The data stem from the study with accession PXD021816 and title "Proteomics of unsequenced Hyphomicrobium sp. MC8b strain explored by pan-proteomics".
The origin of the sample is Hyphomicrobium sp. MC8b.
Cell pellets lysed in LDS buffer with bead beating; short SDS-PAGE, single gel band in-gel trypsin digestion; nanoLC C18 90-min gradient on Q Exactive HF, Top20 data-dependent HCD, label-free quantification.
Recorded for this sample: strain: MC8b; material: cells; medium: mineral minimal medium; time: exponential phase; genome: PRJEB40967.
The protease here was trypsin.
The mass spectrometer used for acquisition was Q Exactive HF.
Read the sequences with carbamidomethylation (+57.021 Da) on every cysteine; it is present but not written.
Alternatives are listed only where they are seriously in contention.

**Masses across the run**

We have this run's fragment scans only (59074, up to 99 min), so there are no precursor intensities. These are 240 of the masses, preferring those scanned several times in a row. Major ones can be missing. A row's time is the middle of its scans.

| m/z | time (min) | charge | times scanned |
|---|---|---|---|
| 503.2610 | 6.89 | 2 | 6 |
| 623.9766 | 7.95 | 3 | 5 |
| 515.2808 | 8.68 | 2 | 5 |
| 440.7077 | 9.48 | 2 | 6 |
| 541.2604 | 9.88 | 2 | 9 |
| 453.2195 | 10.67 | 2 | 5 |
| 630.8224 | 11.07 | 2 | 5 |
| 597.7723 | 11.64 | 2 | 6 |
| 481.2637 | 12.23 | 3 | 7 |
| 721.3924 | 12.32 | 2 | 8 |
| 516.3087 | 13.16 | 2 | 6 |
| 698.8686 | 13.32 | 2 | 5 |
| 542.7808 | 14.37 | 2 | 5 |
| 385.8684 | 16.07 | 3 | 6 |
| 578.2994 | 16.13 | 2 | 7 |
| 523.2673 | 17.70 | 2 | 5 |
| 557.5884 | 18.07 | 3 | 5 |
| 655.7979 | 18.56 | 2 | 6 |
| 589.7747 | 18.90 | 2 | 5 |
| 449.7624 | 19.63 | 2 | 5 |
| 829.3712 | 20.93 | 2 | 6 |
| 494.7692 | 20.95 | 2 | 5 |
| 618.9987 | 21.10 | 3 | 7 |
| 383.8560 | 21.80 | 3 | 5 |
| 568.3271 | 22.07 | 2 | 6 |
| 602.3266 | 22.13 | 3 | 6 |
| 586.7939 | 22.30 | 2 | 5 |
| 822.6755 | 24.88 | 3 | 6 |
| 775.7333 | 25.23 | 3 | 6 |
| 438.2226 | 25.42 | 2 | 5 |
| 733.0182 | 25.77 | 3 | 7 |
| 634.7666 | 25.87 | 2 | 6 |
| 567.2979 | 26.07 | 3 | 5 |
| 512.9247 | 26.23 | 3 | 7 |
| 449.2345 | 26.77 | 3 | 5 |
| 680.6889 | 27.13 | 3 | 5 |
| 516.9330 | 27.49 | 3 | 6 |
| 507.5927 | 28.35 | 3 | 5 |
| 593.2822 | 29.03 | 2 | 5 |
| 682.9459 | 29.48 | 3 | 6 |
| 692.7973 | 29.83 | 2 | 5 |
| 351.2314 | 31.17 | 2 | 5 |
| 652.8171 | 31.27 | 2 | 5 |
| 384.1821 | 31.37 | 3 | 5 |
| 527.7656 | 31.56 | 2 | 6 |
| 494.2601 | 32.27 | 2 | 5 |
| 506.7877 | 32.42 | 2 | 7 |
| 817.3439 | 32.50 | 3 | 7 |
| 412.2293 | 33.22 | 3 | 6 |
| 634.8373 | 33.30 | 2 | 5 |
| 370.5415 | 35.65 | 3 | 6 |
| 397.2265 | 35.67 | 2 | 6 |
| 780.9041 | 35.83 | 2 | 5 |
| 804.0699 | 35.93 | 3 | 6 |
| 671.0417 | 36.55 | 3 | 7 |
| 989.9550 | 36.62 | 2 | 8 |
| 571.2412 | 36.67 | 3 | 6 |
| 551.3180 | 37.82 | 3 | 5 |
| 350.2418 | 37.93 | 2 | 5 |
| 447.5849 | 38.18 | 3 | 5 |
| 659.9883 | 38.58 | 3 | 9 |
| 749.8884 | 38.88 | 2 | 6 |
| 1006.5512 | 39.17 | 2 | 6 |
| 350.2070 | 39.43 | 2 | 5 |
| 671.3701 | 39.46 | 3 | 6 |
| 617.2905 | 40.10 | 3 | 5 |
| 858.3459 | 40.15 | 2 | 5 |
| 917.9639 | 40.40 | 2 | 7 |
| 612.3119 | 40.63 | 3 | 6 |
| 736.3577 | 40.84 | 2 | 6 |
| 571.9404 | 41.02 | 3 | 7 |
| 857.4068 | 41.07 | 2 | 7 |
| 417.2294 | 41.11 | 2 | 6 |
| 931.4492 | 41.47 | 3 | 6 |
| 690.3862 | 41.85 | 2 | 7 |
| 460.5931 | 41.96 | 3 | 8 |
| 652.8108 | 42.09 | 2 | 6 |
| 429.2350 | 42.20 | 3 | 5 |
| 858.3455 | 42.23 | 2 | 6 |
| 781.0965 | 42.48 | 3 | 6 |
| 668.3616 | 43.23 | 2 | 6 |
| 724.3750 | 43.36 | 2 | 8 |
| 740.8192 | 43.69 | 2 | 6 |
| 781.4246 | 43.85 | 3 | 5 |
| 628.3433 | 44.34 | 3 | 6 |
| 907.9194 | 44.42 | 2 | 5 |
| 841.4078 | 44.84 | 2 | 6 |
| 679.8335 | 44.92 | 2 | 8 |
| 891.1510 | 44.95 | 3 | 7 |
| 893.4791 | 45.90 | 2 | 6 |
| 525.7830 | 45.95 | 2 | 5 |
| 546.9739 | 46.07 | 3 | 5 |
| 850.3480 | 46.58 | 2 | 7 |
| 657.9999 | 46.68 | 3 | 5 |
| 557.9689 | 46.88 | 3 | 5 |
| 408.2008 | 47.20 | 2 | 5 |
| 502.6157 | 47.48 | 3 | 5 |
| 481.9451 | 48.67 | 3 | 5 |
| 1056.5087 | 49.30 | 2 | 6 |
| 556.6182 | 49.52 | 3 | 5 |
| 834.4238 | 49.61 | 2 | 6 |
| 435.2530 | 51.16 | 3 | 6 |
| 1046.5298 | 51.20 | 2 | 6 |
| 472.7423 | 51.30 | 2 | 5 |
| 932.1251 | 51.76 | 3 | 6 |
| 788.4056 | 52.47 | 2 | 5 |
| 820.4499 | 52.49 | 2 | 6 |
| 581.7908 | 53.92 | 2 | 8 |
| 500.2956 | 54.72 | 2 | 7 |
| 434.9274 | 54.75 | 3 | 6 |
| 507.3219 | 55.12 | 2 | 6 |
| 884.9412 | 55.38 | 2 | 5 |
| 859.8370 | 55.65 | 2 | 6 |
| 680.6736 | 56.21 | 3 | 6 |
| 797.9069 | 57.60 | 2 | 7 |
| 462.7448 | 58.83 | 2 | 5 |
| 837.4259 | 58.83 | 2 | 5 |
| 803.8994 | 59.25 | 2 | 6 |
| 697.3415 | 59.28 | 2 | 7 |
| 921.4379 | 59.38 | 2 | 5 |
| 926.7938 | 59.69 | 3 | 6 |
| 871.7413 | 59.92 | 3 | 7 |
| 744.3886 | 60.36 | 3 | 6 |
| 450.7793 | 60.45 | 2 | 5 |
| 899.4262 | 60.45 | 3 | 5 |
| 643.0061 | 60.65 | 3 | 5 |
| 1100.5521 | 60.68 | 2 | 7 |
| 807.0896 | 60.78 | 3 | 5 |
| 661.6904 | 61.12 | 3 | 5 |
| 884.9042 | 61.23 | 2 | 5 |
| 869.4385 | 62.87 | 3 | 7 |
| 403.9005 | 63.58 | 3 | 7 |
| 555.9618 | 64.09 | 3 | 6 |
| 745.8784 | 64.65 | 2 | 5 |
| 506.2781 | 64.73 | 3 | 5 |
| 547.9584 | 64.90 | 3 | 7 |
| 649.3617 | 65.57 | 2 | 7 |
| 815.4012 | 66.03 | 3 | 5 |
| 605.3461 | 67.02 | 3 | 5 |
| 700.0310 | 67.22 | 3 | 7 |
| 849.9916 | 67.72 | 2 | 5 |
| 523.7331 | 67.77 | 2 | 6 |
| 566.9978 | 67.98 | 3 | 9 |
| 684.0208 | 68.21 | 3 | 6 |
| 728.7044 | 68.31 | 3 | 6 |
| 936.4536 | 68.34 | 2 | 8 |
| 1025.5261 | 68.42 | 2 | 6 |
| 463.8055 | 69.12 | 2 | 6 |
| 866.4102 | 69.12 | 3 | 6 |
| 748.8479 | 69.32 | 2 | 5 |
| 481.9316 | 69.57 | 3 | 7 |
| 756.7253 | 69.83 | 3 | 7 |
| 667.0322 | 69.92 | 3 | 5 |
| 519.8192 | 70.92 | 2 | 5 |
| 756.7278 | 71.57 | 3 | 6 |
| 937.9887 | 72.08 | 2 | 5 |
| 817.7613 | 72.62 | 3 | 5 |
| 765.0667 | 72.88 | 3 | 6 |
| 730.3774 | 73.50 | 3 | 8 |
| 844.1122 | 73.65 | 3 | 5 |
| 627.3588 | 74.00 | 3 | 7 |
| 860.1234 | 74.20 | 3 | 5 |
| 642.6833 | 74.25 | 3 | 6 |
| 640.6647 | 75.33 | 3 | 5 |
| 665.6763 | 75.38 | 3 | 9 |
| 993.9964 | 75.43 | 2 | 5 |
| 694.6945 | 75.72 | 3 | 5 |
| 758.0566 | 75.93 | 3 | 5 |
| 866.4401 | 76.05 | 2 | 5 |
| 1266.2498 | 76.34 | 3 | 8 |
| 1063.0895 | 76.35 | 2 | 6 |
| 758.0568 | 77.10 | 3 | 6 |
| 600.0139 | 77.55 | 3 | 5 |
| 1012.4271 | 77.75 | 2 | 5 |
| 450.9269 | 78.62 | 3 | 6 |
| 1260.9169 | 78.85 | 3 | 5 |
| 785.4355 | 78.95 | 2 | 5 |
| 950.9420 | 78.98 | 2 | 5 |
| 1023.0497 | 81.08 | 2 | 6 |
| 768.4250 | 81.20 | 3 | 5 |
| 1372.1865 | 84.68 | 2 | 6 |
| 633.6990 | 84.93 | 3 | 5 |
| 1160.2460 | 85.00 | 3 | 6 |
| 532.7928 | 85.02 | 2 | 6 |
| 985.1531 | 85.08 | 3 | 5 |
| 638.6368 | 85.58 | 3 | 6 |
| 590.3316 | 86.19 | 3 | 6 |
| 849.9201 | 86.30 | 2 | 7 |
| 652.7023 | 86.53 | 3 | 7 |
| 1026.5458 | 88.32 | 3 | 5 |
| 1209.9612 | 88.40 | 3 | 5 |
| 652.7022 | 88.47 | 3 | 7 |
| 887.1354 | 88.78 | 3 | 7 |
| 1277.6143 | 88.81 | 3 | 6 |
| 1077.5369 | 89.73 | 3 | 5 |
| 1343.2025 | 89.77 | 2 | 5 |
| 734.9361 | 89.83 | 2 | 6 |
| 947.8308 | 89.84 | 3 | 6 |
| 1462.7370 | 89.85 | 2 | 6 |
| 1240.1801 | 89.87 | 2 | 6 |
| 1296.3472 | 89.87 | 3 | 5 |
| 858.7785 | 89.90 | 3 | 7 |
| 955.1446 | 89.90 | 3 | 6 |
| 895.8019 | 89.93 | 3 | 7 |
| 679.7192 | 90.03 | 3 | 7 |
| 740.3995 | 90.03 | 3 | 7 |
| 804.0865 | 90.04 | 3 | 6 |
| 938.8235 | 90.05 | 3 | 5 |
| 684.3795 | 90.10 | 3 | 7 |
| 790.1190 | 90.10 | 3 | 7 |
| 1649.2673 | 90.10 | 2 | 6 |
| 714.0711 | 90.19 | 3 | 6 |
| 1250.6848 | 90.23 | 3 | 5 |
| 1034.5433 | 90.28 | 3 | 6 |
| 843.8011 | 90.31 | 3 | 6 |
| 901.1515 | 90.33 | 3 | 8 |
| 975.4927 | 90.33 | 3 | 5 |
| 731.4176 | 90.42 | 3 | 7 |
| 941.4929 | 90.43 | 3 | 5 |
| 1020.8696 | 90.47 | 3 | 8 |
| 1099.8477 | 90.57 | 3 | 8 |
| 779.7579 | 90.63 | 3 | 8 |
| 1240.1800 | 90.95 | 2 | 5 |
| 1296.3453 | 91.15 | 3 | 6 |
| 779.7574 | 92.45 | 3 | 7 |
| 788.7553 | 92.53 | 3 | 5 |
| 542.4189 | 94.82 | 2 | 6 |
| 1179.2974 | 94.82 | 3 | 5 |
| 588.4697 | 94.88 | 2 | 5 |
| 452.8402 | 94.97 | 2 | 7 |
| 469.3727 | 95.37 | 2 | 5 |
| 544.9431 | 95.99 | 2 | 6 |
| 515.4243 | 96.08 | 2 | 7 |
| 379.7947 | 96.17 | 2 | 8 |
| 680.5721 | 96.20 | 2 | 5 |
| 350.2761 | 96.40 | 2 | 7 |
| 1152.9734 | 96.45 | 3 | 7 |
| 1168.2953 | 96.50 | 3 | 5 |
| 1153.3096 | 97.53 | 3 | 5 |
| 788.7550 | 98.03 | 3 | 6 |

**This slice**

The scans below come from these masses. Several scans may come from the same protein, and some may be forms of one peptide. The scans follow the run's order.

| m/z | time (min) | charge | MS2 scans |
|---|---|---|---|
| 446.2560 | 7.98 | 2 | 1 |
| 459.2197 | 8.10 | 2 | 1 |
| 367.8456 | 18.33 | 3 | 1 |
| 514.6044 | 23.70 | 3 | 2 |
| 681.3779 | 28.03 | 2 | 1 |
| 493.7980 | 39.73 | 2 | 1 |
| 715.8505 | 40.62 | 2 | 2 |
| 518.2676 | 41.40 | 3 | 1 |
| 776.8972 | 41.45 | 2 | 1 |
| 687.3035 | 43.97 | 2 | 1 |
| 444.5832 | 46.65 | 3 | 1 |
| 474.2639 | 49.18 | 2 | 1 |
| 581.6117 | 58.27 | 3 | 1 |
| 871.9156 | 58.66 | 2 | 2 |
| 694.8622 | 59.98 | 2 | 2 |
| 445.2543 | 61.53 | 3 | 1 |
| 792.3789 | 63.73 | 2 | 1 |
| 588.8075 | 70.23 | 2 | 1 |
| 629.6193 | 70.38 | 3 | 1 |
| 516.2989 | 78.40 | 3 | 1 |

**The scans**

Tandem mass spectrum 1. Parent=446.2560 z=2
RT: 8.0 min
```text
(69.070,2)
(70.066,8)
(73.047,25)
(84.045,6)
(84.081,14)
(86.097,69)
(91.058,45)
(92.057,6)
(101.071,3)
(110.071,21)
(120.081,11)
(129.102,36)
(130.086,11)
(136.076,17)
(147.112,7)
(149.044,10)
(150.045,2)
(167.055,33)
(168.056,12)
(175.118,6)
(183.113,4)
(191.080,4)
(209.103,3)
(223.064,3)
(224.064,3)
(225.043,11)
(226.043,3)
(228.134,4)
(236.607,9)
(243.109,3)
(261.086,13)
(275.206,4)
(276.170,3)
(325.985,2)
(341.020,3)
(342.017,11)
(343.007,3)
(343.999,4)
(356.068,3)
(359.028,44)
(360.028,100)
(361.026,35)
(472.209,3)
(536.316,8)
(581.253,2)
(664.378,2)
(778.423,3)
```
Top hit: INQGGFKK (prob. 75%); something else (prob. 25%)
Protein: Cell division and transport-associated protein TolR (SAMN04488557_0862, A0A1I7MZI6, Hyphomicrobium facile), if the peptide is right
Ions assigned:
```text
(69.070,2) n/a
(70.066,8) n/a
(73.047,25) n/a
(84.045,6) immonium Q-17
(84.081,14) immonium K-17
(86.097,69) immonium L/I
(91.058,45) n/a
(92.057,6) n/a
(101.071,3) immonium Q
(110.071,21) n/a
(120.081,11) immonium F
(129.102,36) y1-18
(130.086,11) y1-17
(136.076,17) n/a
(147.112,7) y1
(149.044,10) n/a
(150.045,2) n/a
(167.055,33) n/a
(168.056,12) n/a
(175.118,6) n/a
(183.113,4) n/a
(191.080,4) n/a
(209.103,3) n/a
(223.064,3) n/a
(224.064,3) n/a
(225.043,11) n/a
(226.043,3) n/a
(228.134,4) b2
(236.607,9) n/a
(243.109,3) n/a
(261.086,13) n/a
(275.206,4) y2
(276.170,3) n/a
(325.985,2) n/a
(341.020,3) n/a
(342.017,11) n/a
(343.007,3) n/a
(343.999,4) n/a
(356.068,3) n/a
(359.028,44) n/a
(360.028,100) n/a
(361.026,35) n/a
(472.209,3) n/a
(536.316,8) y5
(581.253,2) n/a
(664.378,2) y6
(778.423,3) y7
```

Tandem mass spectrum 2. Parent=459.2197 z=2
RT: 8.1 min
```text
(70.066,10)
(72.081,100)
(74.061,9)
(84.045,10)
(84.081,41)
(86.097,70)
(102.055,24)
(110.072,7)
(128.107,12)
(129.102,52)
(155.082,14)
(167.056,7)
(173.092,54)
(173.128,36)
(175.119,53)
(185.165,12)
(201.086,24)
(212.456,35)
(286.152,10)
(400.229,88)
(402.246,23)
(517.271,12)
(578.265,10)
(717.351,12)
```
Top hit: not identified

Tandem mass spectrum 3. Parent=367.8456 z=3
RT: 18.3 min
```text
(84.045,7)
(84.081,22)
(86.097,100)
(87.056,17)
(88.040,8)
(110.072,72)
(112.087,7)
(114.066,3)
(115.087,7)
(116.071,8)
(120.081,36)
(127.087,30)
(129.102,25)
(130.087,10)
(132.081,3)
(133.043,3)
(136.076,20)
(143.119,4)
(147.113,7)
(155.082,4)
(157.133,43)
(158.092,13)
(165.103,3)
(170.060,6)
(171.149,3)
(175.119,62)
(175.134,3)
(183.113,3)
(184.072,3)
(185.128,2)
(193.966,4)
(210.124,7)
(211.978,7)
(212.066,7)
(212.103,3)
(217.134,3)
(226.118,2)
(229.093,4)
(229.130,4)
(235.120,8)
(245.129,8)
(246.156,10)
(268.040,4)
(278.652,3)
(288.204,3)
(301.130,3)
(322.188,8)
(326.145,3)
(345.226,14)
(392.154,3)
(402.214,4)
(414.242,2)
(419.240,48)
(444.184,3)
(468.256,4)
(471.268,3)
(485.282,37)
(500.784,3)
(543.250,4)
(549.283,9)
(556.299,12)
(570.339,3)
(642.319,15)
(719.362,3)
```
Top hit: GPNNYHPFR (prob. 99%)
Protein: Penicillin-binding protein 1A (HYPDE_27708, N0B9L1, Hyphomicrobium denitrificans)
Ions assigned:
```text
(84.045,7) n/a
(84.081,22) n/a
(86.097,100) n/a
(87.056,17) immonium N
(88.040,8) n/a
(110.072,72) immonium H
(112.087,7) immonium R-17
(114.066,3) n/a
(115.087,7) n/a
(116.071,8) n/a
(120.081,36) immonium F
(127.087,30) a2
(129.102,25) n/a
(130.087,10) n/a
(132.081,3) n/a
(133.043,3) n/a
(136.076,20) immonium Y
(143.119,4) n/a
(147.113,7) n/a
(155.082,4) b2
(157.133,43) n/a
(158.092,13) y1-17
(165.103,3) n/a
(170.060,6) n/a
(171.149,3) n/a
(175.119,62) y1
(175.134,3) n/a
(183.113,3) n/a
(184.072,3) n/a
(185.128,2) n/a
(193.966,4) n/a
(210.124,7) y3(2+)
(211.978,7) n/a
(212.066,7) n/a
(212.103,3) internal-PN
(217.134,3) internal-PF-28
(226.118,2) n/a
(229.093,4) internal-NN
(229.130,4) n/a
(235.120,8) internal-HP
(245.129,8) internal-PF
(246.156,10) n/a
(268.040,4) n/a
(278.652,3) y4(2+)
(288.204,3) n/a
(301.130,3) internal-YH
(322.188,8) y2
(326.145,3) internal-PNN
(345.226,14) n/a
(392.154,3) internal-NNY
(402.214,4) y3-17
(414.242,2) n/a
(419.240,48) y3
(444.184,3) n/a
(468.256,4) n/a
(471.268,3) n/a
(485.282,37) n/a
(500.784,3) n/a
(543.250,4) n/a
(549.283,9) n/a
(556.299,12) y4
(570.339,3) n/a
(642.319,15) n/a
(719.362,3) y5
```

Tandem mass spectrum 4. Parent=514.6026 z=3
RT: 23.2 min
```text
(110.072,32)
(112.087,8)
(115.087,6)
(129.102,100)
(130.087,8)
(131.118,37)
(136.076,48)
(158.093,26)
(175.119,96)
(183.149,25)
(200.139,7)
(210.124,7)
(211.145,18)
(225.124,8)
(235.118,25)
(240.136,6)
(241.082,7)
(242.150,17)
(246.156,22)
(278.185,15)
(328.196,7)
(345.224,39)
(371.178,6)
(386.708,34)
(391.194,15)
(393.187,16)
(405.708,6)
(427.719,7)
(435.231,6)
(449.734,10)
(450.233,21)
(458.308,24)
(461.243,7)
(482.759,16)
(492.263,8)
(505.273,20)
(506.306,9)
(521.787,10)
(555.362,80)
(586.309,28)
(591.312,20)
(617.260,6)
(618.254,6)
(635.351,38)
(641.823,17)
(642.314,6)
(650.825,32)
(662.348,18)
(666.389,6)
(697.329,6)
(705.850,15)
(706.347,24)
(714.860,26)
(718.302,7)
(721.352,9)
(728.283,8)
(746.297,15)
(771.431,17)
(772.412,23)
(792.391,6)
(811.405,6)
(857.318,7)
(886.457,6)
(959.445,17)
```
Top hit: LQEERDSEPIVAR (prob. 99%)
Protein: DNA polymerase III subunit alpha (SAMN04488557_2046, A0A1I7NG78, Hyphomicrobium facile)
Ions assigned:
```text
(110.072,32) n/a
(112.087,8) immonium R-17
(115.087,6) n/a
(129.102,100) n/a
(130.087,8) n/a
(131.118,37) n/a
(136.076,48) n/a
(158.093,26) y1-17
(175.119,96) y1
(183.149,25) internal-PI-28
(200.139,7) n/a
(210.124,7) n/a
(211.145,18) internal-PI
(225.124,8) b2-17
(235.118,25) n/a
(240.136,6) n/a
(241.082,7) n/a
(242.150,17) b2
(246.156,22) y2
(278.185,15) y5(2+)
(328.196,7) y3-17
(345.224,39) y3
(371.178,6) n/a
(386.708,34) n/a
(391.194,15) n/a
(393.187,16) n/a
(405.708,6) n/a
(427.719,7) n/a
(435.231,6) n/a
(449.734,10) n/a
(450.233,21) n/a
(458.308,24) y4
(461.243,7) n/a
(482.759,16) n/a
(492.263,8) n/a
(505.273,20) n/a
(506.306,9) n/a
(521.787,10) y9(2+)
(555.362,80) y5
(586.309,28) y10(2+)
(591.312,20) n/a
(617.260,6) n/a
(618.254,6) n/a
(635.351,38) n/a
(641.823,17) y11-18(2+)
(642.314,6) y11-17(2+)
(650.825,32) y11(2+)
(662.348,18) n/a
(666.389,6) y6-18
(697.329,6) n/a
(705.850,15) y12-18(2+)
(706.347,24) y12-17(2+)
(714.860,26) y12(2+)
(718.302,7) n/a
(721.352,9) n/a
(728.283,8) n/a
(746.297,15) n/a
(771.431,17) y7
(772.412,23) n/a
(792.391,6) n/a
(811.405,6) n/a
(857.318,7) n/a
(886.457,6) y8
(959.445,17) n/a
```

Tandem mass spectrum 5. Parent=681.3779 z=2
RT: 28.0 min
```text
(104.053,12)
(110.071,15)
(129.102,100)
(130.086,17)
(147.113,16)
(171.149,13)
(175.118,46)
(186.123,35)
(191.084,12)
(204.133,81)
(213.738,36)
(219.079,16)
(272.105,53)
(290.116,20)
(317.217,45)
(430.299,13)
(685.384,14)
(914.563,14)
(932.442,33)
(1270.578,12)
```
Top hit: MSAASGKAEVIIGK (prob. 99%)
Ions assigned:
```text
(104.053,12) immonium M
(110.071,15) n/a
(129.102,100) y1-18
(130.086,17) y1-17
(147.113,16) y1
(171.149,13) n/a
(175.118,46) n/a
(186.123,35) y2-18
(191.084,12) a2
(204.133,81) y2
(213.738,36) n/a
(219.079,16) b2
(272.105,53) b3-18
(290.116,20) b3
(317.217,45) y3
(430.299,13) y4
(685.384,14) n/a
(914.563,14) y9
(932.442,33) b10
(1270.578,12) n/a
```

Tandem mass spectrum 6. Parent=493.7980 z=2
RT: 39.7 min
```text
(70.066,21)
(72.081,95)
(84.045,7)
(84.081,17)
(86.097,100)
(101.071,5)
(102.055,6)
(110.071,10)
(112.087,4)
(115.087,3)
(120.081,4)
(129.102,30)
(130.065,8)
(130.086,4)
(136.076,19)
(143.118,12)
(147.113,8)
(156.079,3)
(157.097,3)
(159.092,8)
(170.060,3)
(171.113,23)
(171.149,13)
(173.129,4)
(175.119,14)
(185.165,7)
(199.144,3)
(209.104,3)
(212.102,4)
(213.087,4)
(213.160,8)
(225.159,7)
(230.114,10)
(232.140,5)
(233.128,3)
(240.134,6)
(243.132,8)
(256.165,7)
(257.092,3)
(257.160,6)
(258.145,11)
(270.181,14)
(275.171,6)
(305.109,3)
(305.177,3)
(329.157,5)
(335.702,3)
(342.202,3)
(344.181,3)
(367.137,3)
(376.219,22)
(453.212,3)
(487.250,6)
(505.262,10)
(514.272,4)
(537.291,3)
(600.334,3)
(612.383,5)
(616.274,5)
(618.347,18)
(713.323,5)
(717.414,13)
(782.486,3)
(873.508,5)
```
Top hit: LGVVLETQK (prob. 99%)
Protein: Penicillin-binding protein 1A (HYPDE_27708, N0B9L1, Hyphomicrobium denitrificans)
Ions assigned:
```text
(70.066,21) n/a
(72.081,95) immonium V
(84.045,7) immonium E-18
(84.081,17) immonium K-17
(86.097,100) immonium L/I
(101.071,5) immonium Q
(102.055,6) immonium E
(110.071,10) n/a
(112.087,4) n/a
(115.087,3) n/a
(120.081,4) n/a
(129.102,30) y1-18
(130.065,8) n/a
(130.086,4) y1-17
(136.076,19) n/a
(143.118,12) a2
(147.113,8) y1
(156.079,3) n/a
(157.097,3) internal-GV
(159.092,8) n/a
(170.060,3) n/a
(171.113,23) b2
(171.149,13) internal-VV-28
(173.129,4) n/a
(175.119,14) n/a
(185.165,7) internal-VL-28
(199.144,3) internal-VV
(209.104,3) n/a
(212.102,4) internal-TQ-18
(213.087,4) n/a
(213.160,8) internal-VL
(225.159,7) n/a
(230.114,10) internal-TQ
(232.140,5) n/a
(233.128,3) n/a
(240.134,6) n/a
(243.132,8) internal-LE
(256.165,7) internal-GVV
(257.092,3) n/a
(257.160,6) y2-18
(258.145,11) y2-17
(270.181,14) b3
(275.171,6) y2
(305.109,3) n/a
(305.177,3) n/a
(329.157,5) n/a
(335.702,3) n/a
(342.202,3) internal-VLE
(344.181,3) internal-LET
(367.137,3) n/a
(376.219,22) y3
(453.212,3) n/a
(487.250,6) y4-18
(505.262,10) y4
(514.272,4) n/a
(537.291,3) n/a
(600.334,3) y5-18
(612.383,5) n/a
(616.274,5) n/a
(618.347,18) y5
(713.323,5) n/a
(717.414,13) y6
(782.486,3) n/a
(873.508,5) y8
```

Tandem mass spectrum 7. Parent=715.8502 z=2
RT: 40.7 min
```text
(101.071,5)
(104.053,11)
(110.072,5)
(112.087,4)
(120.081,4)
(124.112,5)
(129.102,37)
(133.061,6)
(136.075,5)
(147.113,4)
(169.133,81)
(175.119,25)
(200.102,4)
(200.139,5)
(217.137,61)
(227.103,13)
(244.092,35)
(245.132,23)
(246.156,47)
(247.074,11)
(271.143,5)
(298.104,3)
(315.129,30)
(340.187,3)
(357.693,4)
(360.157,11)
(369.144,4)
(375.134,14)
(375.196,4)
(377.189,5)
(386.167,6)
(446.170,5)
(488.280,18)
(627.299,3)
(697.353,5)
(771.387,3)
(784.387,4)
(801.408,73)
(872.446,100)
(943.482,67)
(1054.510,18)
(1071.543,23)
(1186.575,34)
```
Top hit: LMDQAASPEIE[Methyl]GR (prob. 70%); LMDQAASPEIEGR[Methyl] (prob. 15%); something else (prob. 15%)
The peaks do not settle the modification site.
Protein: Protein p34 (SAMN04488557_0442, A0A1I7MVC7, Hyphomicrobium facile)
Ions assigned for the leading candidate:
```text
(101.071,5) immonium Q
(104.053,11) immonium M
(110.072,5) n/a
(112.087,4) immonium R-17
(120.081,4) n/a
(124.112,5) n/a
(129.102,37) n/a
(133.061,6) n/a
(136.075,5) n/a
(147.113,4) n/a
(169.133,81) n/a
(175.119,25) y1
(200.102,4) internal-QA
(200.139,5) n/a
(217.137,61) a2
(227.103,13) internal-PE
(244.092,35) internal-DQ
(245.132,23) b2
(246.156,47) n/a
(247.074,11) internal-MD
(271.143,5) n/a
(298.104,3) n/a
(315.129,30) internal-DQA
(340.187,3) internal-PEI
(357.693,4) y6(2+)
(360.157,11) b3
(369.144,4) n/a
(375.134,14) internal-MDQ
(375.196,4) y3
(377.189,5) n/a
(386.167,6) internal-DQAA
(446.170,5) internal-MDQA
(488.280,18) y4
(627.299,3) n/a
(697.353,5) y6-17
(771.387,3) n/a
(784.387,4) y7-17
(801.408,73) y7
(872.446,100) y8
(943.482,67) y9
(1054.510,18) y10-17
(1071.543,23) y10
(1186.575,34) y11
```

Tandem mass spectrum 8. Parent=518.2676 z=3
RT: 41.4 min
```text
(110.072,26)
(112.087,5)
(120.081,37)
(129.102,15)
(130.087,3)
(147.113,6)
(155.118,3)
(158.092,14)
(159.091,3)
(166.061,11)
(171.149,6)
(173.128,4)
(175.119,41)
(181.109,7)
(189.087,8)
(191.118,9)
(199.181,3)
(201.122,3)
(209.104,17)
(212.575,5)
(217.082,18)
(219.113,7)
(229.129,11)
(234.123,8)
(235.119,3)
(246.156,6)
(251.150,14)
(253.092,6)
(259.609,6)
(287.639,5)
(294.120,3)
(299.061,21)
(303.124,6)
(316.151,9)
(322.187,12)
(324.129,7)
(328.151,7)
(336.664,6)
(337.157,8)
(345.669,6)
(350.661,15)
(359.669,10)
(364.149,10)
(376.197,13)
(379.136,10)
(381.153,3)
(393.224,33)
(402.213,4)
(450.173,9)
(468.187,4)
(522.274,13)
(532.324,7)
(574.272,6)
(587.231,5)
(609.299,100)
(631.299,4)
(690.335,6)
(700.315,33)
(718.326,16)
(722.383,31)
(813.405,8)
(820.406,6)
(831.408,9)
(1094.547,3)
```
Top hit: IHAHDGSLISEFAR (prob. 99%)
Protein: a variant or close relative of Penicillin-binding protein 1A (HYPDE_27708, N0B9L1, Hyphomicrobium denitrificans)
Ions assigned:
```text
(110.072,26) immonium H
(112.087,5) immonium R-17
(120.081,37) immonium F
(129.102,15) n/a
(130.087,3) n/a
(147.113,6) n/a
(155.118,3) n/a
(158.092,14) y1-17
(159.091,3) n/a
(166.061,11) n/a
(171.149,6) n/a
(173.128,4) internal-SL-28
(175.119,41) y1
(181.109,7) internal-HA-28
(189.087,8) internal-SE-28
(191.118,9) internal-FA-28
(199.181,3) n/a
(201.122,3) internal-SL
(209.104,17) internal-HA
(212.575,5) n/a
(217.082,18) internal-SE
(219.113,7) internal-FA
(229.129,11) y2-17
(234.123,8) n/a
(235.119,3) n/a
(246.156,6) y2
(251.150,14) b2
(253.092,6) internal-HD
(259.609,6) n/a
(287.639,5) b5(2+)
(294.120,3) n/a
(299.061,21) n/a
(303.124,6) n/a
(316.151,9) b6(2+)
(322.187,12) b3
(324.129,7) internal-AHD
(328.151,7) n/a
(336.664,6) n/a
(337.157,8) n/a
(345.669,6) n/a
(350.661,15) b7-18(2+)
(359.669,10) b7(2+)
(364.149,10) internal-SEF
(376.197,13) y3-17
(379.136,10) n/a
(381.153,3) internal-AHDG
(393.224,33) y3
(402.213,4) n/a
(450.173,9) n/a
(468.187,4) n/a
(522.274,13) n/a
(532.324,7) n/a
(574.272,6) b5
(587.231,5) n/a
(609.299,100) y5
(631.299,4) b6
(690.335,6) a7
(700.315,33) b7-18
(718.326,16) b7
(722.383,31) y6
(813.405,8) b8-18
(820.406,6) n/a
(831.408,9) b8
(1094.547,3) y10
```

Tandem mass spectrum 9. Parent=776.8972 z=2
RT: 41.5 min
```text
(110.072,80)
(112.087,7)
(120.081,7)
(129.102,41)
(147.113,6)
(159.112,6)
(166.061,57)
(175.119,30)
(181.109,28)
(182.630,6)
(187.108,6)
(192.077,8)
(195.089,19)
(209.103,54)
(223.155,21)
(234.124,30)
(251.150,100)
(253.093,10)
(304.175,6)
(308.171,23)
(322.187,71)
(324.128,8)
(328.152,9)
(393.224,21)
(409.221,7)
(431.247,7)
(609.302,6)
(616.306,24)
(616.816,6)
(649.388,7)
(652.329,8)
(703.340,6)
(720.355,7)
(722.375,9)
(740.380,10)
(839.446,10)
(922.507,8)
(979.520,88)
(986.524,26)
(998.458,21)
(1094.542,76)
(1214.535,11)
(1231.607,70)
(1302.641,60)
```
The same neutral mass as scan 8, in a different charge state and at about the same time. The peaks in common include that scan's b2, b3, y1, y3, y5 and y10.
Top hit: IHAHDGSLISEFAR (prob. 99%)
Protein: a variant or close relative of Penicillin-binding protein 1A (HYPDE_27708, N0B9L1, Hyphomicrobium denitrificans)
Ions assigned:
```text
(110.072,80) immonium H
(112.087,7) immonium R-17
(120.081,7) immonium F
(129.102,41) n/a
(147.113,6) n/a
(159.112,6) n/a
(166.061,57) n/a
(175.119,30) y1
(181.109,28) internal-HA-28
(182.630,6) n/a
(187.108,6) n/a
(192.077,8) n/a
(195.089,19) n/a
(209.103,54) internal-HA
(223.155,21) a2
(234.124,30) n/a
(251.150,100) b2
(253.093,10) internal-HD
(304.175,6) b3-18
(308.171,23) n/a
(322.187,71) b3
(324.128,8) internal-AHD
(328.152,9) n/a
(393.224,21) y3
(409.221,7) n/a
(431.247,7) n/a
(609.302,6) y5
(616.306,24) y11(2+)
(616.816,6) n/a
(649.388,7) n/a
(652.329,8) n/a
(703.340,6) n/a
(720.355,7) y13(2+)
(722.375,9) n/a
(740.380,10) n/a
(839.446,10) n/a
(922.507,8) y8
(979.520,88) y9
(986.524,26) n/a
(998.458,21) n/a
(1094.542,76) y10
(1214.535,11) n/a
(1231.607,70) y11
(1302.641,60) y12
```

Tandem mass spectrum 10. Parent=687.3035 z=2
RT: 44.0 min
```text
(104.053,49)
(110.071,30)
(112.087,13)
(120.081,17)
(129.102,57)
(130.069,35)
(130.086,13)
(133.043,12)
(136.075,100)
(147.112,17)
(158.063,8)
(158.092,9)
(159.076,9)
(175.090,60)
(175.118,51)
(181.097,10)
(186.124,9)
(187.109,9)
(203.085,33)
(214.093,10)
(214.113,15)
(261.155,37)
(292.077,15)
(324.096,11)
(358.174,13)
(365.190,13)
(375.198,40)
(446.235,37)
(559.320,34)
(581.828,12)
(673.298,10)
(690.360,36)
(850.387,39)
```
Top hit: MATGYCMLANGGK (prob. 99%)
Protein: Penicillin-binding protein 1A (HYPDE_27708, N0B9L1, Hyphomicrobium denitrificans)
Ions assigned:
```text
(104.053,49) immonium M
(110.071,30) n/a
(112.087,13) n/a
(120.081,17) n/a
(129.102,57) y1-18
(130.069,35) n/a
(130.086,13) y1-17
(133.043,12) immonium C(cam)
(136.075,100) immonium Y
(147.112,17) y1
(158.063,8) n/a
(158.092,9) n/a
(159.076,9) internal-TG
(175.090,60) a2
(175.118,51) n/a
(181.097,10) n/a
(186.124,9) y2-18
(187.109,9) y2-17
(203.085,33) b2
(214.093,10) n/a
(214.113,15) n/a
(261.155,37) y3
(292.077,15) internal-CM
(324.096,11) n/a
(358.174,13) y4-17
(365.190,13) n/a
(375.198,40) y4
(446.235,37) y5
(559.320,34) y6
(581.828,12) n/a
(673.298,10) n/a
(690.360,36) y7
(850.387,39) y8
```

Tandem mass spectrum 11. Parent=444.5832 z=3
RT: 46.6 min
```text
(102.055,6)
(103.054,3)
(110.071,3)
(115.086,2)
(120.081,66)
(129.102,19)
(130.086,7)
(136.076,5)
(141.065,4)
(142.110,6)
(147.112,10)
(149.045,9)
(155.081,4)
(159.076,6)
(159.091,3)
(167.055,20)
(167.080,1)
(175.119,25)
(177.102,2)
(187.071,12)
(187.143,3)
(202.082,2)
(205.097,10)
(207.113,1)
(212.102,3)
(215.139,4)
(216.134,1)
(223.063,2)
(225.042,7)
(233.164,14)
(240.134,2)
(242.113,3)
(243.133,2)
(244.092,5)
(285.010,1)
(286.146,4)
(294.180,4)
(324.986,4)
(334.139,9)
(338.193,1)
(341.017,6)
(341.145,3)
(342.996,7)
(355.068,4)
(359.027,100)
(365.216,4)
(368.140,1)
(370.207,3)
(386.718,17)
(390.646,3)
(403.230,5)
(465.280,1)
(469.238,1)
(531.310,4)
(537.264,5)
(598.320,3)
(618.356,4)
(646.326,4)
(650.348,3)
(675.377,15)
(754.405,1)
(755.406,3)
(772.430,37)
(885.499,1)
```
Top hit: LFGELPGSKVER (prob. 99%)
Protein: Bifunctional NAD(P)H-hydrate repair enzyme (nnrD, A0A1I7N230, Hyphomicrobium facile)
Ions assigned:
```text
(102.055,6) immonium E
(103.054,3) n/a
(110.071,3) n/a
(115.086,2) n/a
(120.081,66) immonium F
(129.102,19) n/a
(130.086,7) n/a
(136.076,5) n/a
(141.065,4) n/a
(142.110,6) n/a
(147.112,10) n/a
(149.045,9) n/a
(155.081,4) n/a
(159.076,6) n/a
(159.091,3) n/a
(167.055,20) n/a
(167.080,1) n/a
(175.119,25) y1
(177.102,2) n/a
(187.071,12) n/a
(187.143,3) n/a
(202.082,2) n/a
(205.097,10) n/a
(207.113,1) n/a
(212.102,3) n/a
(215.139,4) n/a
(216.134,1) n/a
(223.063,2) n/a
(225.042,7) n/a
(233.164,14) a2
(240.134,2) n/a
(242.113,3) internal-PGS
(243.133,2) n/a
(244.092,5) n/a
(285.010,1) n/a
(286.146,4) n/a
(294.180,4) n/a
(324.986,4) n/a
(334.139,9) internal-FGE
(338.193,1) y6(2+)
(341.017,6) n/a
(341.145,3) n/a
(342.996,7) n/a
(355.068,4) n/a
(359.027,100) n/a
(365.216,4) n/a
(368.140,1) n/a
(370.207,3) internal-PGSK
(386.718,17) y7(2+)
(390.646,3) n/a
(403.230,5) y3
(465.280,1) n/a
(469.238,1) n/a
(531.310,4) n/a
(537.264,5) n/a
(598.320,3) internal-PGSKVE
(618.356,4) y5
(646.326,4) n/a
(650.348,3) n/a
(675.377,15) y6
(754.405,1) n/a
(755.406,3) y7-17
(772.430,37) y7
(885.499,1) n/a
```

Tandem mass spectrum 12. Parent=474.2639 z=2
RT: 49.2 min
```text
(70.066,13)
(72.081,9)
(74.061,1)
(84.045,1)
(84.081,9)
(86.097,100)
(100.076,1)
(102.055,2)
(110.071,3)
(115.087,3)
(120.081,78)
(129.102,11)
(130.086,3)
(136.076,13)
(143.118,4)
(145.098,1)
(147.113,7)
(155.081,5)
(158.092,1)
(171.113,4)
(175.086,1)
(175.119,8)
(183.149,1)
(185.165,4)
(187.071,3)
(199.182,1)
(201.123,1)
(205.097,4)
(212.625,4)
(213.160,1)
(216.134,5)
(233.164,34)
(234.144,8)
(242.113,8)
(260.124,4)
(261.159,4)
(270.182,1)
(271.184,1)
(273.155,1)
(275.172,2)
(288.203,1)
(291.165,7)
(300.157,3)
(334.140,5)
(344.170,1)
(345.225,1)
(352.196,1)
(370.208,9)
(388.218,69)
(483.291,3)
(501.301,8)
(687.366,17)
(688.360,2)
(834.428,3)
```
Compared with scan 11, the neutral mass is about 384.21 Da lighter. Moved by the same mass: scan 11's y5 to 234.144 (y2 here), y6 to 291.165 (y3 here), y7 to 388.218 (y4 here).
Top hit: LFGELPGSK (prob. 99%)
Protein: Bifunctional NAD(P)H-hydrate repair enzyme (nnrD, A0A1I7N230, Hyphomicrobium facile)
Ions assigned:
```text
(70.066,13) immonium P
(72.081,9) n/a
(74.061,1) n/a
(84.045,1) immonium E-18
(84.081,9) immonium K-17
(86.097,100) immonium L/I
(100.076,1) n/a
(102.055,2) immonium E
(110.071,3) n/a
(115.087,3) n/a
(120.081,78) immonium F
(129.102,11) y1-18
(130.086,3) y1-17
(136.076,13) n/a
(143.118,4) n/a
(145.098,1) n/a
(147.113,7) y1
(155.081,5) internal-PG
(158.092,1) n/a
(171.113,4) n/a
(175.086,1) n/a
(175.119,8) n/a
(183.149,1) n/a
(185.165,4) n/a
(187.071,3) internal-GE
(199.182,1) n/a
(201.123,1) n/a
(205.097,4) internal-FG
(212.625,4) n/a
(213.160,1) n/a
(216.134,5) y2-18
(233.164,34) a2
(234.144,8) y2
(242.113,8) internal-PGS
(260.124,4) n/a
(261.159,4) b2
(270.182,1) n/a
(271.184,1) n/a
(273.155,1) y3-18
(275.172,2) n/a
(288.203,1) n/a
(291.165,7) y3
(300.157,3) internal-GEL
(334.140,5) internal-FGE
(344.170,1) n/a
(345.225,1) n/a
(352.196,1) n/a
(370.208,9) y4-18
(388.218,69) y4
(483.291,3) y5-18
(501.301,8) y5
(687.366,17) y7
(688.360,2) n/a
(834.428,3) y8
```

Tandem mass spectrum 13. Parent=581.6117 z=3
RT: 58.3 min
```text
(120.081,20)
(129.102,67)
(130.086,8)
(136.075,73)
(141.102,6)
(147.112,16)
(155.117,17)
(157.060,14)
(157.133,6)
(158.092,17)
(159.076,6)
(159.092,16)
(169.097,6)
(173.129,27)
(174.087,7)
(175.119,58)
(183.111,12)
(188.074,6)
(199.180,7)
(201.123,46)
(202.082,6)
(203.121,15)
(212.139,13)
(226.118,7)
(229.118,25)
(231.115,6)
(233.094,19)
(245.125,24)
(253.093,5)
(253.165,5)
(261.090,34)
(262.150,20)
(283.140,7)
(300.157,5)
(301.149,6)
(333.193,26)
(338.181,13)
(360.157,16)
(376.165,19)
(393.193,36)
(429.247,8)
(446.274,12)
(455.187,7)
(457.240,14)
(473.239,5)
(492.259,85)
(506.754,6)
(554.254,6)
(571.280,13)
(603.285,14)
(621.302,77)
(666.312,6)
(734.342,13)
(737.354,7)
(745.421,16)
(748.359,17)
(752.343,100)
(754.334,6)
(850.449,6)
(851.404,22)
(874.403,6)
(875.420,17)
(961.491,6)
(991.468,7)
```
Top hit: GDKGVNYGTVMEVMSR (prob. 99%)
Protein: Cell division and transport-associated protein TolR (SAMN04488557_0862, A0A1I7MZI6, Hyphomicrobium facile)
Ions assigned:
```text
(120.081,20) n/a
(129.102,67) n/a
(130.086,8) n/a
(136.075,73) immonium Y
(141.102,6) n/a
(147.112,16) n/a
(155.117,17) n/a
(157.060,14) n/a
(157.133,6) n/a
(158.092,17) y1-17
(159.076,6) internal-GT
(159.092,16) n/a
(169.097,6) n/a
(173.129,27) internal-TV-28
(174.087,7) n/a
(175.119,58) y1
(183.111,12) internal-TV-18
(188.074,6) n/a
(199.180,7) n/a
(201.123,46) internal-TV
(202.082,6) n/a
(203.121,15) internal-VM-28
(212.139,13) n/a
(226.118,7) n/a
(229.118,25) internal-EV
(231.115,6) internal-VM
(233.094,19) internal-ME-28
(245.125,24) y2-17
(253.093,5) n/a
(253.165,5) n/a
(261.090,34) internal-ME
(262.150,20) y2
(283.140,7) b3-18
(300.157,5) n/a
(301.149,6) b3
(333.193,26) n/a
(338.181,13) n/a
(360.157,16) internal-VME
(376.165,19) y3-17
(393.193,36) y3
(429.247,8) a5
(446.274,12) n/a
(455.187,7) n/a
(457.240,14) b5
(473.239,5) n/a
(492.259,85) y4
(506.754,6) n/a
(554.254,6) b6-17
(571.280,13) b6
(603.285,14) y5-18
(621.302,77) y5
(666.312,6) n/a
(734.342,13) b7
(737.354,7) n/a
(745.421,16) n/a
(748.359,17) n/a
(752.343,100) y6
(754.334,6) n/a
(850.449,6) n/a
(851.404,22) y7
(874.403,6) b9-18
(875.420,17) n/a
(961.491,6) n/a
(991.468,7) b10
```

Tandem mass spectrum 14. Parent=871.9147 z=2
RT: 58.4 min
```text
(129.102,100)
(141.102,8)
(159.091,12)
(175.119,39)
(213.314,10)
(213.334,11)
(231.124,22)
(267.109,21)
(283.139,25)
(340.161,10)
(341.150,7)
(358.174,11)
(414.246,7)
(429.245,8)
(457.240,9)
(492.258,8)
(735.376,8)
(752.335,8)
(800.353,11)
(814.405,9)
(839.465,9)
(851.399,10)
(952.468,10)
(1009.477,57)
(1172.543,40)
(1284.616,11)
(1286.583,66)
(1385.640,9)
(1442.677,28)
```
The same neutral mass as scan 13, at another charge and at about the same time. The peaks in common include scan 13's b5, y1, y4 and y6.
Top hit: GDKGVNYGTVMEVMSR (prob. 99%)
Protein: Cell division and transport-associated protein TolR (SAMN04488557_0862, A0A1I7MZI6, Hyphomicrobium facile)
Ions assigned:
```text
(129.102,100) n/a
(141.102,8) n/a
(159.091,12) n/a
(175.119,39) y1
(213.314,10) n/a
(213.334,11) n/a
(231.124,22) n/a
(267.109,21) n/a
(283.139,25) b3-18
(340.161,10) b4-18
(341.150,7) n/a
(358.174,11) b4
(414.246,7) n/a
(429.245,8) a5
(457.240,9) b5
(492.258,8) y4
(735.376,8) n/a
(752.335,8) y6
(800.353,11) n/a
(814.405,9) n/a
(839.465,9) n/a
(851.399,10) n/a
(952.468,10) n/a
(1009.477,57) y9
(1172.543,40) y10
(1284.616,11) n/a
(1286.583,66) y11
(1385.640,9) y12
(1442.677,28) y13
```

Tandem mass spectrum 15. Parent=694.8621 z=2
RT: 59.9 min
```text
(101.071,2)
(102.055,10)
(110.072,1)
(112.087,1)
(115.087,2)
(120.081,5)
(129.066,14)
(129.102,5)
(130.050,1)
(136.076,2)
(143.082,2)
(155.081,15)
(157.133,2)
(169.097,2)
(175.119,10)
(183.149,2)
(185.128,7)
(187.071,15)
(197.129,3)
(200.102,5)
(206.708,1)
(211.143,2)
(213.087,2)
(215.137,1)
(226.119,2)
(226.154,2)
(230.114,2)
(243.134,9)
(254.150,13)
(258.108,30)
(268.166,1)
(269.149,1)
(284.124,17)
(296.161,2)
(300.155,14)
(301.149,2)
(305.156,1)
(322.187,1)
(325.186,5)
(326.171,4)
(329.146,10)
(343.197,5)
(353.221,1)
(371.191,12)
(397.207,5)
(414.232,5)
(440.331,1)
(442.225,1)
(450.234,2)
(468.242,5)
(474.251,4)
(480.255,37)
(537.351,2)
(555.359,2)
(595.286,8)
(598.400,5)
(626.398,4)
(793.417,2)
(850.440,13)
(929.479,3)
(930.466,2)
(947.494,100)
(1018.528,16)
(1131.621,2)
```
Top hit: none found

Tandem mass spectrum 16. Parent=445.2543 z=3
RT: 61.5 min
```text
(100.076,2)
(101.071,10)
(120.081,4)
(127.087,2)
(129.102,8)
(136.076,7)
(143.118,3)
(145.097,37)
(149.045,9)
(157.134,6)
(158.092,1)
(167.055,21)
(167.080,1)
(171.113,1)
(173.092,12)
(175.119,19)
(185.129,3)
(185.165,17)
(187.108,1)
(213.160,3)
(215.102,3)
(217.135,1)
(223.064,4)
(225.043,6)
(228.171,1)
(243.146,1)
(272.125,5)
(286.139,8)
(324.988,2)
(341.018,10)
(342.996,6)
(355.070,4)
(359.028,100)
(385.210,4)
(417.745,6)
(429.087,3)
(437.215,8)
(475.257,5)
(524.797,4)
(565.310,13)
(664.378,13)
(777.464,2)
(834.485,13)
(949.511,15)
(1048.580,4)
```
Top hit: SALIDGLVKFDR (prob. 99%)
Protein: Penicillin-binding protein 1A (HYPDE_27708, N0B9L1, Hyphomicrobium denitrificans)
Ions assigned:
```text
(100.076,2) n/a
(101.071,10) n/a
(120.081,4) immonium F
(127.087,2) n/a
(129.102,8) n/a
(136.076,7) n/a
(143.118,3) n/a
(145.097,37) n/a
(149.045,9) n/a
(157.134,6) n/a
(158.092,1) y1-17
(167.055,21) n/a
(167.080,1) n/a
(171.113,1) n/a
(173.092,12) n/a
(175.119,19) y1
(185.129,3) n/a
(185.165,17) n/a
(187.108,1) n/a
(213.160,3) n/a
(215.102,3) n/a
(217.135,1) n/a
(223.064,4) n/a
(225.043,6) n/a
(228.171,1) n/a
(243.146,1) n/a
(272.125,5) n/a
(286.139,8) internal-IDG
(324.988,2) n/a
(341.018,10) n/a
(342.996,6) n/a
(355.070,4) n/a
(359.028,100) n/a
(385.210,4) internal-DGLV
(417.745,6) y7(2+)
(429.087,3) n/a
(437.215,8) y3
(475.257,5) y8(2+)
(524.797,4) n/a
(565.310,13) y4
(664.378,13) y5
(777.464,2) y6
(834.485,13) y7
(949.511,15) y8
(1048.580,4) n/a
```

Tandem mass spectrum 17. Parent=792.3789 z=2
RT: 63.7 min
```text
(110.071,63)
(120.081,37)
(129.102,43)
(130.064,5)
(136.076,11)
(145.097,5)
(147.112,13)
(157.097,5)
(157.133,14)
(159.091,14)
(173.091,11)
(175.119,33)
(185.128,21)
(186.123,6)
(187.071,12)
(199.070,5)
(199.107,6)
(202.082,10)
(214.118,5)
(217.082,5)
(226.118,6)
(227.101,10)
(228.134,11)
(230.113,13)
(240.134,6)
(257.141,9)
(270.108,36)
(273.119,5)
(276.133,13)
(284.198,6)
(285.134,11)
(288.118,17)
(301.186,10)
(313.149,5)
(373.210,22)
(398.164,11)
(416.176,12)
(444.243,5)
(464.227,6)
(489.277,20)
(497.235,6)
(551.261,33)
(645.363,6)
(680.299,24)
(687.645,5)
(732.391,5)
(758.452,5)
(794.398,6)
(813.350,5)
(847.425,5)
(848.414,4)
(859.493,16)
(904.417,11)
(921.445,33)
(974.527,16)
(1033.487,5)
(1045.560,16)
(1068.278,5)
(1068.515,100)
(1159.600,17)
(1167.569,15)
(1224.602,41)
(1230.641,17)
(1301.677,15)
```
Top hit: ADTAGVFQLESTGMR picked at isotope +1 (prob. 99%)
Protein: DNA polymerase III subunit alpha (SAMN04488557_2046, A0A1I7NG78, Hyphomicrobium facile)
Ions assigned:
```text
(110.071,63) n/a
(120.081,37) immonium F
(129.102,43) internal-GV-28
(130.064,5) n/a
(136.076,11) n/a
(145.097,5) internal-TA-28
(147.112,13) n/a
(157.097,5) internal-GV
(157.133,14) n/a
(159.091,14) n/a
(173.091,11) internal-TA
(175.119,33) y1
(185.128,21) n/a
(186.123,6) n/a
(187.071,12) b2
(199.070,5) internal-DT-18
(199.107,6) n/a
(202.082,10) n/a
(214.118,5) n/a
(217.082,5) internal-DT
(226.118,6) n/a
(227.101,10) n/a
(228.134,11) internal-AGV
(230.113,13) internal-TAG
(240.134,6) n/a
(257.141,9) n/a
(270.108,36) b3-18
(273.119,5) n/a
(276.133,13) internal-FQ
(284.198,6) n/a
(285.134,11) n/a
(288.118,17) b3
(301.186,10) n/a
(313.149,5) n/a
(373.210,22) n/a
(398.164,11) b5-18
(416.176,12) b5
(444.243,5) n/a
(464.227,6) y4
(489.277,20) n/a
(497.235,6) b6-18
(551.261,33) y5
(645.363,6) n/a
(680.299,24) y6
(687.645,5) n/a
(732.391,5) n/a
(758.452,5) n/a
(794.398,6) n/a
(813.350,5) n/a
(847.425,5) n/a
(848.414,4) n/a
(859.493,16) n/a
(904.417,11) y8-17
(921.445,33) y8
(974.527,16) n/a
(1033.487,5) n/a
(1045.560,16) n/a
(1068.278,5) n/a
(1068.515,100) y9
(1159.600,17) n/a
(1167.569,15) y10
(1224.602,41) y11
(1230.641,17) n/a
(1301.677,15) n/a
```

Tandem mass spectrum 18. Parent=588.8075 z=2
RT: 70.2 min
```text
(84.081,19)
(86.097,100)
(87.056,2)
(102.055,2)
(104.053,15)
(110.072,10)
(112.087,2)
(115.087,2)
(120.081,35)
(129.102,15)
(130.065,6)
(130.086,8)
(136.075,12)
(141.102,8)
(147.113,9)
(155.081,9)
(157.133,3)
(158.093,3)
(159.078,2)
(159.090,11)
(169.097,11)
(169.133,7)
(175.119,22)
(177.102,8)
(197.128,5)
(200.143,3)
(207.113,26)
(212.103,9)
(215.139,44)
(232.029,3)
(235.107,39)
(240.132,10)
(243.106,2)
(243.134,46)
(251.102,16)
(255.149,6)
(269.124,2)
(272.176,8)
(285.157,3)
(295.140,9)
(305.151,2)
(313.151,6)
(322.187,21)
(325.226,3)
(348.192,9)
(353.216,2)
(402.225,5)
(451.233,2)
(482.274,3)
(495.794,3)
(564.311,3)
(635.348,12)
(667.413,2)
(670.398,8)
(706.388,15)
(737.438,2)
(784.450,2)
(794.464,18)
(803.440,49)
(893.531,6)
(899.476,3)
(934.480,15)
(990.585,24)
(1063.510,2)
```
Top hit: IEMPAAIEFR (prob. 99%)
Protein: Long-chain acyl-CoA synthetase (SAMN04488557_4117, A0A1I7NWR4, Hyphomicrobium facile)
Ions assigned:
```text
(84.081,19) n/a
(86.097,100) immonium L/I
(87.056,2) n/a
(102.055,2) immonium E
(104.053,15) immonium M
(110.072,10) n/a
(112.087,2) immonium R-17
(115.087,2) n/a
(120.081,35) immonium F
(129.102,15) n/a
(130.065,6) n/a
(130.086,8) n/a
(136.075,12) n/a
(141.102,8) internal-PA-28
(147.113,9) n/a
(155.081,9) n/a
(157.133,3) n/a
(158.093,3) y1-17
(159.078,2) n/a
(159.090,11) n/a
(169.097,11) internal-PA
(169.133,7) n/a
(175.119,22) y1
(177.102,8) n/a
(197.128,5) n/a
(200.143,3) n/a
(207.113,26) n/a
(212.103,9) n/a
(215.139,44) a2
(232.029,3) n/a
(235.107,39) n/a
(240.132,10) internal-PAA
(243.106,2) n/a
(243.134,46) b2
(251.102,16) n/a
(255.149,6) n/a
(269.124,2) n/a
(272.176,8) n/a
(285.157,3) n/a
(295.140,9) n/a
(305.151,2) n/a
(313.151,6) n/a
(322.187,21) y2
(325.226,3) n/a
(348.192,9) n/a
(353.216,2) internal-PAAI
(402.225,5) y7(2+)
(451.233,2) y3
(482.274,3) n/a
(495.794,3) n/a
(564.311,3) y4
(635.348,12) y5
(667.413,2) n/a
(670.398,8) n/a
(706.388,15) y6
(737.438,2) n/a
(784.450,2) n/a
(794.464,18) n/a
(803.440,49) y7
(893.531,6) n/a
(899.476,3) n/a
(934.480,15) y8
(990.585,24) n/a
(1063.510,2) n/a
```

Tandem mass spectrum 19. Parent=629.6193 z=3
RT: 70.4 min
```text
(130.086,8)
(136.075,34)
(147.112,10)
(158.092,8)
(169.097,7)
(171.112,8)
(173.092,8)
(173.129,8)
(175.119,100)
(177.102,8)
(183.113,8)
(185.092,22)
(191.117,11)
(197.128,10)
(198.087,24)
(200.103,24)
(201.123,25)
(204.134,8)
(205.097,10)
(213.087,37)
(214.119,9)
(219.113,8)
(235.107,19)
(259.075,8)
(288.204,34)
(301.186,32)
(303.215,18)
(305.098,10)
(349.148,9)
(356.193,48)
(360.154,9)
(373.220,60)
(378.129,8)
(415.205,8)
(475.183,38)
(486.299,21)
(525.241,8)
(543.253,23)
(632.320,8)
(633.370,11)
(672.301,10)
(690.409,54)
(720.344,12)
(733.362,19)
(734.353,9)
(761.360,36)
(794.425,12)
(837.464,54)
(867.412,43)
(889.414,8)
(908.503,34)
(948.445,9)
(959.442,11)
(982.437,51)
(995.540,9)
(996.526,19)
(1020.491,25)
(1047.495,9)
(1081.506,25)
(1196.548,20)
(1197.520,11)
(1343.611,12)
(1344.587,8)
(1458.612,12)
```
Top hit: ISMPDFDVDFCQEKR (prob. 99%)
Protein: a variant or close relative of DNA polymerase III subunit alpha (SAMN04488557_2046, A0A1I7NG78, Hyphomicrobium facile)
Ions assigned:
```text
(130.086,8) n/a
(136.075,34) n/a
(147.112,10) n/a
(158.092,8) y1-17
(169.097,7) n/a
(171.112,8) n/a
(173.092,8) n/a
(173.129,8) a2
(175.119,100) y1
(177.102,8) n/a
(183.113,8) b2-18
(185.092,22) n/a
(191.117,11) n/a
(197.128,10) n/a
(198.087,24) n/a
(200.103,24) n/a
(201.123,25) b2
(204.134,8) n/a
(205.097,10) n/a
(213.087,37) n/a
(214.119,9) n/a
(219.113,8) n/a
(235.107,19) n/a
(259.075,8) n/a
(288.204,34) n/a
(301.186,32) n/a
(303.215,18) y2
(305.098,10) n/a
(349.148,9) n/a
(356.193,48) n/a
(360.154,9) internal-PDF
(373.220,60) n/a
(378.129,8) internal-DFD
(415.205,8) n/a
(475.183,38) internal-PDFD
(486.299,21) n/a
(525.241,8) n/a
(543.253,23) n/a
(632.320,8) n/a
(633.370,11) n/a
(672.301,10) y10(2+)
(690.409,54) n/a
(720.344,12) y5
(733.362,19) n/a
(734.353,9) n/a
(761.360,36) n/a
(794.425,12) n/a
(837.464,54) n/a
(867.412,43) y6
(889.414,8) n/a
(908.503,34) n/a
(948.445,9) n/a
(959.442,11) n/a
(982.437,51) y7
(995.540,9) n/a
(996.526,19) n/a
(1020.491,25) n/a
(1047.495,9) n/a
(1081.506,25) y8
(1196.548,20) n/a
(1197.520,11) n/a
(1343.611,12) y10
(1344.587,8) n/a
(1458.612,12) n/a
```

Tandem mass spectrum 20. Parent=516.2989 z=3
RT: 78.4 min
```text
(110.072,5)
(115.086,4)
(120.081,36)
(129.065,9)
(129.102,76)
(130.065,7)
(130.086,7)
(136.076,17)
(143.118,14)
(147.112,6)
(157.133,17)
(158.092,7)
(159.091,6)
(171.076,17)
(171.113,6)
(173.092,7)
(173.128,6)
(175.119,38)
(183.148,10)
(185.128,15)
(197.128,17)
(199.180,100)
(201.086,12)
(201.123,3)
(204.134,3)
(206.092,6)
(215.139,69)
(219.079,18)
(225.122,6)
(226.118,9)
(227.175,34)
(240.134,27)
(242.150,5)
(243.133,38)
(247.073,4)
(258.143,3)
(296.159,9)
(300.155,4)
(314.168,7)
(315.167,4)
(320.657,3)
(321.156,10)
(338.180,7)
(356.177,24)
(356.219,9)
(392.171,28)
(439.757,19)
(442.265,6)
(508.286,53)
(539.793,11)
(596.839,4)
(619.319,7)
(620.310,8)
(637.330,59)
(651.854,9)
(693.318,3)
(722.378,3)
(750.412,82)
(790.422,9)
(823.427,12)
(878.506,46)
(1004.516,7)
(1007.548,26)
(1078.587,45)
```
Top hit: LLEIAEKLEGLYR (prob. 99%)
Protein: DNA polymerase III subunit alpha (SAMN04488557_2046, A0A1I7NG78, Hyphomicrobium facile)
Ions assigned:
```text
(110.072,5) n/a
(115.086,4) n/a
(120.081,36) n/a
(129.065,9) n/a
(129.102,76) n/a
(130.065,7) n/a
(130.086,7) n/a
(136.076,17) immonium Y
(143.118,14) internal-GL-28
(147.112,6) n/a
(157.133,17) internal-IA-28
(158.092,7) y1-17
(159.091,6) n/a
(171.076,17) n/a
(171.113,6) internal-GL
(173.092,7) internal-AE-28
(173.128,6) n/a
(175.119,38) y1
(183.148,10) n/a
(185.128,15) internal-IA
(197.128,17) n/a
(199.180,100) a2
(201.086,12) internal-AE
(201.123,3) n/a
(204.134,3) n/a
(206.092,6) n/a
(215.139,69) internal-LE-28
(219.079,18) n/a
(225.122,6) internal-LE-18
(226.118,9) n/a
(227.175,34) b2
(240.134,27) internal-EK-18
(242.150,5) n/a
(243.133,38) internal-LE
(247.073,4) n/a
(258.143,3) internal-EK
(296.159,9) internal-EIA-18
(300.155,4) internal-LEG
(314.168,7) internal-EIA
(315.167,4) n/a
(320.657,3) n/a
(321.156,10) y2-17
(338.180,7) y2
(356.177,24) n/a
(356.219,9) b3
(392.171,28) n/a
(439.757,19) y7(2+)
(442.265,6) internal-IAEK
(508.286,53) y4
(539.793,11) y9(2+)
(596.839,4) b11-17(2+)
(619.319,7) y5-18
(620.310,8) n/a
(637.330,59) y5
(651.854,9) y11-18(2+)
(693.318,3) n/a
(722.378,3) n/a
(750.412,82) y6
(790.422,9) n/a
(823.427,12) n/a
(878.506,46) y7
(1004.516,7) n/a
(1007.548,26) y8
(1078.587,45) y9
```

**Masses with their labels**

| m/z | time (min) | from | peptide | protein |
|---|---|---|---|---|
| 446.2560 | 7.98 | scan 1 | INQGGFKK (uncertain) | Cell division and transport-associated protein TolR (A0A1I7MZI6), if the peptide is right |
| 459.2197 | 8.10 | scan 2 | no label | - |
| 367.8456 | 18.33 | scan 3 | GPNNYHPFR | Penicillin-binding protein 1A (N0B9L1) |
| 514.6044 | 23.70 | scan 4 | LQEERDSEPIVAR | DNA polymerase III subunit alpha (A0A1I7NG78) |
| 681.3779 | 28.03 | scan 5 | MSAASGKAEVIIGK | - |
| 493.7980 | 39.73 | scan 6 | LGVVLETQK | Penicillin-binding protein 1A (N0B9L1) |
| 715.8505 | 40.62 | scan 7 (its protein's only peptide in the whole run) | LMDQAASPEIE[Methyl]GR (site uncertain) | Protein p34 (A0A1I7MVC7) (rests on one peptide) |
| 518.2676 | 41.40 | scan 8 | IHAHDGSLISEFAR | a variant or close relative of Penicillin-binding protein 1A (N0B9L1) |
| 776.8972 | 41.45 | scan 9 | IHAHDGSLISEFAR | a variant or close relative of Penicillin-binding protein 1A (N0B9L1) |
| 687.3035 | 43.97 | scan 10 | MATGYCMLANGGK | Penicillin-binding protein 1A (N0B9L1) |
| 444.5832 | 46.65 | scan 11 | LFGELPGSKVER | nnrD |
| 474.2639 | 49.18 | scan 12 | LFGELPGSK | nnrD |
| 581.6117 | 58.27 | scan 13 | GDKGVNYGTVMEVMSR | Cell division and transport-associated protein TolR (A0A1I7MZI6) |
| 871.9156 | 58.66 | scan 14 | GDKGVNYGTVMEVMSR | Cell division and transport-associated protein TolR (A0A1I7MZI6) |
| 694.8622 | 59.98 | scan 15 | no label | - |
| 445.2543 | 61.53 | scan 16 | SALIDGLVKFDR | Penicillin-binding protein 1A (N0B9L1) |
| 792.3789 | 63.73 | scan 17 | ADTAGVFQLESTGMR picked at isotope +1 | DNA polymerase III subunit alpha (A0A1I7NG78) |
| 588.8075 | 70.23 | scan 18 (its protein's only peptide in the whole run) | IEMPAAIEFR | Long-chain acyl-CoA synthetase (A0A1I7NWR4) (rests on one peptide) |
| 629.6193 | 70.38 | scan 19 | ISMPDFDVDFCQEKR | a variant or close relative of DNA polymerase III subunit alpha (A0A1I7NG78) |
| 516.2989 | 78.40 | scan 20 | LLEIAEKLEGLYR | DNA polymerase III subunit alpha (A0A1I7NG78) |

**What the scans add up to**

- Scans 3, 6, 8, 9, 10 and 16: 5 peptides of Penicillin-binding protein 1A (HYPDE_27708, N0B9L1, Hyphomicrobium denitrificans) or of its close relatives.
- Scans 4, 17, 19 and 20: 4 peptides of DNA polymerase III subunit alpha (SAMN04488557_2046, A0A1I7NG78, Hyphomicrobium facile) or of its close relatives.
- Scans 11 and 12: 2 peptides of Bifunctional NAD(P)H-hydrate repair enzyme (nnrD, A0A1I7N230, Hyphomicrobium facile). These scans cover residues 402-413 of its 521 residues.